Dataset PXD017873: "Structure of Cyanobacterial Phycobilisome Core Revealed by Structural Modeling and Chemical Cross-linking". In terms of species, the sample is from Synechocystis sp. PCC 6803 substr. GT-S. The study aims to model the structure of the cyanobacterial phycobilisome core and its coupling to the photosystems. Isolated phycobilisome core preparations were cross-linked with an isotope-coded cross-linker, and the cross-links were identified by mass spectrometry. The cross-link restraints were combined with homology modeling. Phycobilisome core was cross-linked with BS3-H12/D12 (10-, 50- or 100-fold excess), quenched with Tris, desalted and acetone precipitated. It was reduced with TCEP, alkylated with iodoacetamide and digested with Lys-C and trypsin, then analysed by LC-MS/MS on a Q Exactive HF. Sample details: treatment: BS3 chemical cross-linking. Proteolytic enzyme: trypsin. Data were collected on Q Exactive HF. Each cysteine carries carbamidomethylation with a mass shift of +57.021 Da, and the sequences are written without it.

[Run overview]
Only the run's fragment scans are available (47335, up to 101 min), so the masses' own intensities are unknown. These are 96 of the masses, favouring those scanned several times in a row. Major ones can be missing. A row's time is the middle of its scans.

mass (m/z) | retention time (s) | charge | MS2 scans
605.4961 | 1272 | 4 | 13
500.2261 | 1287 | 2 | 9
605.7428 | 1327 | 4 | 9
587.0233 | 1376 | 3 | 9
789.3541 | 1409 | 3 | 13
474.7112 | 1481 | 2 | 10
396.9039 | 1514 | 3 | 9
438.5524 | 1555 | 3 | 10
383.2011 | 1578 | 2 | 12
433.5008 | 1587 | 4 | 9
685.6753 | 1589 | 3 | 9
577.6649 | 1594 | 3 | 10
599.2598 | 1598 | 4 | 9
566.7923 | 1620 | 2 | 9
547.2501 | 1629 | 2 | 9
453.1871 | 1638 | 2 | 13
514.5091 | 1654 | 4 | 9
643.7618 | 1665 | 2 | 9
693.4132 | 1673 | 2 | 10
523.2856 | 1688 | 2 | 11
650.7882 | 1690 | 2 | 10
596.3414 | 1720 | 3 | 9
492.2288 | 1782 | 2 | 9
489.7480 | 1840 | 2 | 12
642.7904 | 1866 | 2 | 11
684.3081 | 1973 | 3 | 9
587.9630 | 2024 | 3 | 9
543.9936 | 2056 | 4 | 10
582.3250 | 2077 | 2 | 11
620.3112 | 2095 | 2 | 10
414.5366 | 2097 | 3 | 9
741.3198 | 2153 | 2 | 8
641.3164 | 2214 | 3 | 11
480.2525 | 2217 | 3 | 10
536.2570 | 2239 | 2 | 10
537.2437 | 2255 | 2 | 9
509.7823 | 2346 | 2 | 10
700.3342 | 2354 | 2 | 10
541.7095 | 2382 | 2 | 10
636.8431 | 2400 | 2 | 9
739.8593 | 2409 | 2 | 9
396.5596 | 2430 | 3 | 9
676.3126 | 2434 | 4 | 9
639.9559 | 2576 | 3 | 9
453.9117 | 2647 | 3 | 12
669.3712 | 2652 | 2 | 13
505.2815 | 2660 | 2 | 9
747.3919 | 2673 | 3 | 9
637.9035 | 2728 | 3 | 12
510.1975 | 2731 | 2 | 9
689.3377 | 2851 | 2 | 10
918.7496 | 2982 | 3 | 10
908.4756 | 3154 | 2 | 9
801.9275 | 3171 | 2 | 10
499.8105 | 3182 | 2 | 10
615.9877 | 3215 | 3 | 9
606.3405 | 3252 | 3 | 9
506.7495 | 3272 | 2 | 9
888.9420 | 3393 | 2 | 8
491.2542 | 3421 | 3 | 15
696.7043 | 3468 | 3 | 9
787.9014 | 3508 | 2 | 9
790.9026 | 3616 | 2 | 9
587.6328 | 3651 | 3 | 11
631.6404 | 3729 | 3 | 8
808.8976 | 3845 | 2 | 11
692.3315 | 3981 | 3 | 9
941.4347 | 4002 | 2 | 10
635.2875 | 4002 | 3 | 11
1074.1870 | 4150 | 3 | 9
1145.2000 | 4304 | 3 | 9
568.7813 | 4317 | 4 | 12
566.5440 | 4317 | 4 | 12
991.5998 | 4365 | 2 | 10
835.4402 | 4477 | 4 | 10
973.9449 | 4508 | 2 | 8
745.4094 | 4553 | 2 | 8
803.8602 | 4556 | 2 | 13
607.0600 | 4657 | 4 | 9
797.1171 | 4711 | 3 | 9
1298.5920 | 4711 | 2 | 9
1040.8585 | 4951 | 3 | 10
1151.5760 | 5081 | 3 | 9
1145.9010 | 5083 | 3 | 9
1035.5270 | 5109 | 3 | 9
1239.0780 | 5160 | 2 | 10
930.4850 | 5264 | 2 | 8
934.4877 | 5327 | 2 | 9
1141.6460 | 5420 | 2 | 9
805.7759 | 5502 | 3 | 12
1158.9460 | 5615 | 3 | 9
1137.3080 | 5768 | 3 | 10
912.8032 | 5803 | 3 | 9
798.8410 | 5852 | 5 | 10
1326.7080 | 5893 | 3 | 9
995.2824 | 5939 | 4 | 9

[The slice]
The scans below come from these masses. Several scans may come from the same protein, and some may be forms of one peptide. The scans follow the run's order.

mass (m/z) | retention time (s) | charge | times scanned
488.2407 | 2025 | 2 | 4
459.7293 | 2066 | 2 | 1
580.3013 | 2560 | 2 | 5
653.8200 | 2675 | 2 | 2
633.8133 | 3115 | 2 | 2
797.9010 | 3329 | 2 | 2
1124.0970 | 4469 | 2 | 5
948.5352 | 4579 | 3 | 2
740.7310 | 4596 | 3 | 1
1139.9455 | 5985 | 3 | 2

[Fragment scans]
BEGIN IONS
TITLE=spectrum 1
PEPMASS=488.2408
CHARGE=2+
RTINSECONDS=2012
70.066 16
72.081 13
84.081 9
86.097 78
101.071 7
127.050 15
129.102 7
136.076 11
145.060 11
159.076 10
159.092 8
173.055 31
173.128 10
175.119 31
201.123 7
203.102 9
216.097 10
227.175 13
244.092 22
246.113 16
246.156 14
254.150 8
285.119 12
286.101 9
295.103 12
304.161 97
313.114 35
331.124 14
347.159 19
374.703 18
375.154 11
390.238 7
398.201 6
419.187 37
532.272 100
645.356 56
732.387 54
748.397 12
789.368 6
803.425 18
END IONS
Peaks accounted for: {"y1": 175.119, "y2": 304.161, "y3": 419.187, "y4": 532.272, "y5": 645.356, "y6": 732.387, "y7": 803.425, "b2": 173.055, "b3": 244.092, "b4": 331.124, "b4-H2O": 313.114, "a2": 145.060, "a3": 216.097, "int. AS": 159.076, "int. SI-CO": 173.128, "int. SI": 201.123, "int. IL": 227.175, "imm L/I": 86.097}
Match: GDASILDER
Confidence in the match: 99%
Source protein: Allophycocyanin beta chain (apcB, Q01952)

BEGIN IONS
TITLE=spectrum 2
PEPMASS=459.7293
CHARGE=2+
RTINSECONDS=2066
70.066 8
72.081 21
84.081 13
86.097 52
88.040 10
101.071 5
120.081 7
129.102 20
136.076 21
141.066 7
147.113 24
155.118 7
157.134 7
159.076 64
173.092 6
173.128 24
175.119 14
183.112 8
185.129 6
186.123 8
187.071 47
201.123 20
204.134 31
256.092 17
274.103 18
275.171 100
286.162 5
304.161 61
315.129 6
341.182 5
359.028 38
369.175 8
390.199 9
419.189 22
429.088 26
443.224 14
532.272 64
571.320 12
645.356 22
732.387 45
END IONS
Against scan 1, this peptide measures about 57.02 Da lighter. The peaks in common include that scan's y1, y2, y3, y4, y5 and y6. Shifted by that mass: that scan's b3 to 187.071 (b2 here), b4 to 274.103 (b3 here).
Peaks accounted for: {"y1": 175.119, "y2": 304.161, "y3": 419.189, "y4": 532.272, "y5": 645.356, "y6": 732.387, "b2": 187.071, "b3": 274.103, "b3-H2O": 256.092, "b4-H2O": 369.175, "a1": 88.040, "a2": 159.076, "int. SI-CO": 173.128, "int. SI-H2O": 183.112, "int. SI": 201.123, "imm L/I": 86.097}
Match: DASILDER
Confidence in the match: 99%
Source protein: Allophycocyanin beta chain (apcB, Q01952)

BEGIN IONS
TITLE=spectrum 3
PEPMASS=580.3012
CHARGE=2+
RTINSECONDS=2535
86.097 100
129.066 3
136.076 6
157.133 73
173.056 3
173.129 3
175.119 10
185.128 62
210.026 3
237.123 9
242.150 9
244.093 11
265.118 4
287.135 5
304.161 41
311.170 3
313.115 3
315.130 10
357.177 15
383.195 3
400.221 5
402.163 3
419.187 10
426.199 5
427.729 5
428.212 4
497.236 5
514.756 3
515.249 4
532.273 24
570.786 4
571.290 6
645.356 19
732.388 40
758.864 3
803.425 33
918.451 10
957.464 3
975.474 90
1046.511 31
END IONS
Against scan 1, this peptide measures about 184.12 Da heavier. Shared peaks include scan 1's y1, y2, y3, y4, y5, y6 and y7. Moved by the same mass: scan 1's b2 to 357.177 (b4 here), b3 to 428.212 (b5 here), b4 to 515.249 (b6 here).
Peaks accounted for: {"y1": 175.119, "y2": 304.161, "y3": 419.187, "y4": 532.273, "y5": 645.356, "y6": 732.388, "y7": 803.425, "y8": 918.451, "y9": 975.474, "y10": 1046.511, "b2": 185.128, "b3": 242.150, "b4": 357.177, "b5": 428.212, "b6": 515.249, "y2-NH3": 287.135, "y3-NH3": 402.163, "y9-H2O": 957.464, "y10-H2O²⁺": 514.756, "b6-H2O": 497.236, "a2": 157.133, "a5": 400.221, "p-H2O²⁺": 571.290, "int. AG": 129.066, "int. GD": 173.056, "int. AGD": 244.093, "int. AGDA": 315.130, "imm L/I": 86.097}
Match: LAGDASILDER
Confidence in the match: 99%
Source protein: Allophycocyanin beta chain (apcB, Q01952)

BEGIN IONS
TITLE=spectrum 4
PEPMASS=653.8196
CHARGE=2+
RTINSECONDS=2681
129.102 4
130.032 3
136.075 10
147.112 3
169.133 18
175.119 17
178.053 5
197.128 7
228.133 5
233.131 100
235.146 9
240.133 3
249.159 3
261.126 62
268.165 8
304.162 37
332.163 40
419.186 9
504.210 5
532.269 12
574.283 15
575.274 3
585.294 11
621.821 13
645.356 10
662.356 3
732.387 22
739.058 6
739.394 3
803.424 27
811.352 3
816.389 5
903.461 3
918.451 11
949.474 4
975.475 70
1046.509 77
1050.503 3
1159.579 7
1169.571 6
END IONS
Compared with scan 3, the neutral mass is about 147.04 Da heavier. Shared peaks include that scan's y3, y4, y5, y6, y7, y8, y9 and y10. Shifted by that mass: that scan's b2 to 332.163 (b3 here), b4 to 504.210 (b5 here).
Peaks accounted for: {"y1": 175.119, "y2": 304.162, "y3": 419.186, "y4": 532.269, "y5": 645.356, "y6": 732.387, "y7": 803.424, "y8": 918.451, "y9": 975.475, "y10": 1046.509, "b2": 261.126, "b3": 332.163, "b5": 504.210, "b2-CH4SO": 197.128, "b3-CH4SO": 268.165, "a2": 233.131, "p-CH4SO²⁺": 621.821}
Match: M(ox)LAGDASILDER
Confidence in the match: 99%
Source protein: Allophycocyanin beta chain (apcB, Q01952)

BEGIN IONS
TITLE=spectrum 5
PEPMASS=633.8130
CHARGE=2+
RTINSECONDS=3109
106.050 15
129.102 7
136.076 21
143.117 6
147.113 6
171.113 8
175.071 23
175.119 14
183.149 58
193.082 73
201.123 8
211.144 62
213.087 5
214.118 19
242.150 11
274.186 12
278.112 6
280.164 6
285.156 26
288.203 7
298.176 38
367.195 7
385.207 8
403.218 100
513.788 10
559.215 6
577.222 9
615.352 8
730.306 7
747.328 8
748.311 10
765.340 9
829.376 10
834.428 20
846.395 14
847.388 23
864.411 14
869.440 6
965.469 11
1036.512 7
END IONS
Peaks accounted for: {"y1": 106.050, "y2": 193.082, "y4": 403.218, "b7": 765.340, "b8": 864.411, "y2-H2O": 175.071, "y4-H2O": 385.207, "b2-H2O": 213.087, "b5-H2O": 577.222, "b7-H2O": 747.328, "b7-NH3": 748.311, "b8-H2O": 846.395, "b8-NH3": 847.388, "int. LG-CO": 143.117, "int. LG": 171.113, "int. PI-CO": 183.149, "int. SL": 201.123, "int. PI": 211.144, "int. YN": 278.112, "int. PIS-H2O": 280.164, "int. PIS": 298.176, "imm Y": 136.076}
Match: ETYNSLGVPISS
Confidence in the match: 90%
Source protein: Allophycocyanin beta chain (apcB, Q01952)

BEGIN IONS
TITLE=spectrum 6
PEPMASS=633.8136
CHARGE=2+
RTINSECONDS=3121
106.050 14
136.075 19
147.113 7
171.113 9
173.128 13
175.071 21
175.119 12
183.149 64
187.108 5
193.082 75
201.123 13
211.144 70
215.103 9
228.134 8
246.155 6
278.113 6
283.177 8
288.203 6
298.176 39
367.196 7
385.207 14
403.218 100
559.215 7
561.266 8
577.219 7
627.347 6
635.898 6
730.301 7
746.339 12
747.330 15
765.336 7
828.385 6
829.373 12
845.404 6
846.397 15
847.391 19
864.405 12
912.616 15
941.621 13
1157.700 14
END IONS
Same precursor as scan 5 and at about the same time. The peaks in common include that scan's b7, b8, y1, y2 and y4.
Peaks accounted for: {"y1": 106.050, "y2": 193.082, "y4": 403.218, "b7": 765.336, "b8": 864.405, "y2-H2O": 175.071, "y4-H2O": 385.207, "b5-H2O": 577.219, "b7-H2O": 747.330, "b8-H2O": 846.397, "b8-NH3": 847.391, "int. LG": 171.113, "int. SL-CO": 173.128, "int. PI-CO": 183.149, "int. SL": 201.123, "int. PI": 211.144, "int. YN": 278.113, "int. PIS": 298.176, "imm Y": 136.075}
Match: ETYNSLGVPISS
Confidence in the match: 90%
Source protein: Allophycocyanin beta chain (apcB, Q01952)

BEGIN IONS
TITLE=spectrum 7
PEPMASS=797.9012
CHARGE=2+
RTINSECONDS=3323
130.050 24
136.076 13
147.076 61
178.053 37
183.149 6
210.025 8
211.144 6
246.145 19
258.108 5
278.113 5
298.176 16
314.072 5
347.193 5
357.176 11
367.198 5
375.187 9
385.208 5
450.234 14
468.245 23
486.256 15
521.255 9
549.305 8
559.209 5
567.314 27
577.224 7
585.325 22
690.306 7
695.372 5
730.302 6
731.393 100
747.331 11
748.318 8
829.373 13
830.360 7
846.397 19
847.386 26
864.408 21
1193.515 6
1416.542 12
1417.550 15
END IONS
Against scan 6, this peptide measures about 328.18 Da heavier. The peaks in common include that scan's b8. Shifted by that mass: scan 6's y2 to 521.255 (y5 here), y4 to 731.393 (y7 here).
Peaks accounted for: {"y1": 147.076, "y2": 246.145, "y3": 347.193, "y5": 521.255, "y7": 731.393, "b8": 864.408, "y1-NH3": 130.050, "b5-H2O": 577.224, "b6-H2O": 690.306, "b7-H2O": 747.331, "b7-NH3": 748.318, "b8-H2O": 846.397, "b8-NH3": 847.386, "int. PI-CO": 183.149, "int. PI": 211.144, "int. YN": 278.113, "int. PIS": 298.176, "int. SSTV": 375.187, "int. PISS": 385.208, "int. PISST": 486.256, "int. PISSTV": 585.325, "imm Y": 136.076}
Match: ETYNSLGVPISSTVQ
Confidence in the match: 90%
Source protein: Allophycocyanin beta chain (apcB, Q01952)

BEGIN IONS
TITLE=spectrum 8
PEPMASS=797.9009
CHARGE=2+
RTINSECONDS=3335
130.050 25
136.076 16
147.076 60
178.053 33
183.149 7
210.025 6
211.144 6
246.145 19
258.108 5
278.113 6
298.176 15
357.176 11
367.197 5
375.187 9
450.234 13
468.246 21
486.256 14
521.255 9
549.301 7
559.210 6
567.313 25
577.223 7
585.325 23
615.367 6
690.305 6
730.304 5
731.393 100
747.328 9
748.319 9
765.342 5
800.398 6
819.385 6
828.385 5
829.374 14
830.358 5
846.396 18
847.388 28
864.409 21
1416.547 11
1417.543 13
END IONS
The same precursor as scan 7 and at about the same time. Shared peaks include that scan's b8, y1, y2, y5 and y7.
Peaks accounted for: {"y1": 147.076, "y2": 246.145, "y5": 521.255, "y7": 731.393, "b7": 765.342, "b8": 864.409, "y1-NH3": 130.050, "b5-H2O": 577.223, "b6-H2O": 690.305, "b7-H2O": 747.328, "b7-NH3": 748.319, "b8-H2O": 846.396, "b8-NH3": 847.388, "int. PI-CO": 183.149, "int. PI": 211.144, "int. YN": 278.113, "int. PIS": 298.176, "int. SSTV": 375.187, "int. PISST": 486.256, "int. PISSTV": 585.325, "imm Y": 136.076}
Match: ETYNSLGVPISSTVQ
Confidence in the match: 90%
Source protein: Allophycocyanin beta chain (apcB, Q01952)

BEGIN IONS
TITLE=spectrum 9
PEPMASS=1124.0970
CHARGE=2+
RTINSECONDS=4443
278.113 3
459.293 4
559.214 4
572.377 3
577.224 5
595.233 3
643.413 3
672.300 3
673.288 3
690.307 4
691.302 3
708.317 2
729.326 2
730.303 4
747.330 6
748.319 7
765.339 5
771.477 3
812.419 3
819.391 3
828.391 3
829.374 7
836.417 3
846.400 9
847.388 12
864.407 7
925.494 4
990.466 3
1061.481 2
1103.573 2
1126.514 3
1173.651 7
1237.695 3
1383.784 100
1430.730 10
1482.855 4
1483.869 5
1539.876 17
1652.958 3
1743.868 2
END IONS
Peaks accounted for: {"y4": 459.293, "y5": 572.377, "y6": 643.413, "y7": 771.477, "y11": 1173.651, "y13": 1383.784, "y14": 1482.855, "y15": 1539.876, "y16": 1652.958, "b5": 595.233, "b6": 708.317, "b7": 765.339, "b8": 864.407, "b5-H2O": 577.224, "b6-H2O": 690.307, "b7-H2O": 747.330, "b7-NH3": 748.319, "b8-H2O": 846.400, "b8-NH3": 847.388, "a8": 836.417, "int. YN": 278.113, "y14+i": 1483.869}
Match: ETYNSLGVPISS(fo)TVQAIQAIK
Confidence in the match: 15%
Other candidates: ETYNSLGVPIS(fo)STVQAIQAIK, probability 15%; ETYNSLGVPISST(fo)VQAIQAIK, probability 5%; another sequence or form, probability 65%
The doubt is over which residue is modified.
Source protein: Allophycocyanin beta chain (apcB, Q01952), if the peptide is right

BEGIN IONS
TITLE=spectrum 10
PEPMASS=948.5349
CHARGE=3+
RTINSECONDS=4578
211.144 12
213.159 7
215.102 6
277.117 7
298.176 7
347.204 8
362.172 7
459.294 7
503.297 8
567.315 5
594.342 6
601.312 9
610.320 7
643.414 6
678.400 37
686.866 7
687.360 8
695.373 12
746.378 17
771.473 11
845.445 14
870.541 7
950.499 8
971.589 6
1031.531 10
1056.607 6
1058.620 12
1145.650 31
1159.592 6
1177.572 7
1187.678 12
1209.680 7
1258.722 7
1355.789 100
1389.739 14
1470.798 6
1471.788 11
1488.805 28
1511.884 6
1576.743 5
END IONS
Peaks accounted for: {"y4": 459.294, "y6": 643.414, "y7": 771.473, "y8": 870.541, "y9": 971.589, "y10": 1058.620, "y11": 1145.650, "y13": 1355.789, "y13²⁺": 678.400, "y15": 1511.884, "b2": 213.159, "b11²⁺": 610.320, "b13": 1389.739, "b13²⁺": 695.373, "b14": 1488.805, "b11-H2O²⁺": 601.312, "b13-NH3²⁺": 686.866, "b14-H2O": 1470.798, "b14-NH3": 1471.788, "int. PI": 211.144, "int. PIS": 298.176}
Match: VLNGLKETYNSLGVPISSTVQAIQAIK
Confidence in the match: 99%
Source protein: Allophycocyanin beta chain (apcB, Q01952)

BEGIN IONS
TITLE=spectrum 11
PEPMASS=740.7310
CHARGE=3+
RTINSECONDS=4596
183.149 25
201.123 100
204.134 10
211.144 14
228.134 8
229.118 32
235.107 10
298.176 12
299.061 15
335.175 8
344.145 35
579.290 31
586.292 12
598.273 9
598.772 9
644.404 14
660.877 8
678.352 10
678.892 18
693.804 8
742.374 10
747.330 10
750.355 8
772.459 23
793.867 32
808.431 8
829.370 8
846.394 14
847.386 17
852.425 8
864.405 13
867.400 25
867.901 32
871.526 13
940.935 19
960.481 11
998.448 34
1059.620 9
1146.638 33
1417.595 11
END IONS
Compared with scan 7, this peptide measures about 625.38 Da heavier. Shared peaks include that scan's b8. Shifted by that mass: that scan's y1 to 772.459 (y7 here), y2 to 871.526 (y8 here), y5 to 1146.638 (y11 here).
Peaks accounted for: {"y6": 644.404, "y7": 772.459, "y8": 871.526, "y10": 1059.620, "y11": 1146.638, "y13²⁺": 678.892, "b8": 864.405, "b7-H2O": 747.330, "b8-H2O": 846.394, "b8-NH3": 847.386, "int. PIS": 298.176}
Match: ETYNSLGVPISSTVQAIQ(deam)AIK
Confidence in the match: 80%
Other candidates: another sequence or form, probability 20%
Source protein: Allophycocyanin beta chain (apcB, Q01952), if the peptide is right

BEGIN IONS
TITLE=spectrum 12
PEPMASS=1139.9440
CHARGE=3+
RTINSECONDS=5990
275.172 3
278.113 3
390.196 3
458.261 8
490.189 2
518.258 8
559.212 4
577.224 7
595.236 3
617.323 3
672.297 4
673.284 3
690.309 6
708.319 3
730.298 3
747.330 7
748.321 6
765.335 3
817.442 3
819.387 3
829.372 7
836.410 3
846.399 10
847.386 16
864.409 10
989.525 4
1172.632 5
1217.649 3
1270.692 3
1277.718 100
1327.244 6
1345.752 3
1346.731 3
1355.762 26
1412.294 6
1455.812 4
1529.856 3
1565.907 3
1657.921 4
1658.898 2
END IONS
Peaks accounted for: {"y3": 275.172, "y4": 390.196, "y6": 518.258, "y7": 617.323, "y9": 817.442, "y11": 989.525, "y13": 1217.649, "y16": 1529.856, "y17": 1657.921, "y24²⁺": 1172.632, "y26²⁺": 1277.718, "y27²⁺": 1327.244, "y28²⁺": 1355.762, "y29²⁺": 1412.294, "y30²⁺": 1455.812, "b5": 595.236, "b6": 708.319, "b7": 765.335, "b8": 864.409, "b4-H2O": 490.189, "b5-H2O": 577.224, "b6-H2O": 690.309, "b7-H2O": 747.330, "b7-NH3": 748.321, "b8-H2O": 846.399, "b8-NH3": 847.386, "a8": 836.410, "int. YN": 278.113, "int. KEVT": 458.261}
Match: ETYNSLGVPISSTVQAIQAIKEVTASLVGADAGK
Confidence in the match: 90%
Source protein: Allophycocyanin beta chain (apcB, Q01952)

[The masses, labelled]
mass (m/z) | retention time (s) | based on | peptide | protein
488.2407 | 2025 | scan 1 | GDASILDER | apcB
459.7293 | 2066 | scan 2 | DASILDER | apcB
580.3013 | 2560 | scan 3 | LAGDASILDER | apcB
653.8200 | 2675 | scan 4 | M(ox)LAGDASILDER | apcB
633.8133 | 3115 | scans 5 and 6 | ETYNSLGVPISS | apcB
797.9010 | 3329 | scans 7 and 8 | ETYNSLGVPISSTVQ | apcB
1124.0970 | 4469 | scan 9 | ETYNSLGVPISS(fo)TVQAIQAIK (only a guess) | apcB, if the peptide is right
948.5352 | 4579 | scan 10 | VLNGLKETYNSLGVPISSTVQAIQAIK | apcB
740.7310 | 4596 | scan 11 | ETYNSLGVPISSTVQAIQ(deam)AIK (uncertain) | apcB, if the peptide is right
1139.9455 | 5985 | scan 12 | ETYNSLGVPISSTVQAIQAIKEVTASLVGADAGK | apcB

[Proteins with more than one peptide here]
- Scans 1, 2, 3, 4, 5, 6, 7, 8, 10 and 12: 8 peptides of Allophycocyanin beta chain (apcB, Q01952). These scans cover residues 96-147 of its 161 residues. Scans 9 and 11 may belong here too.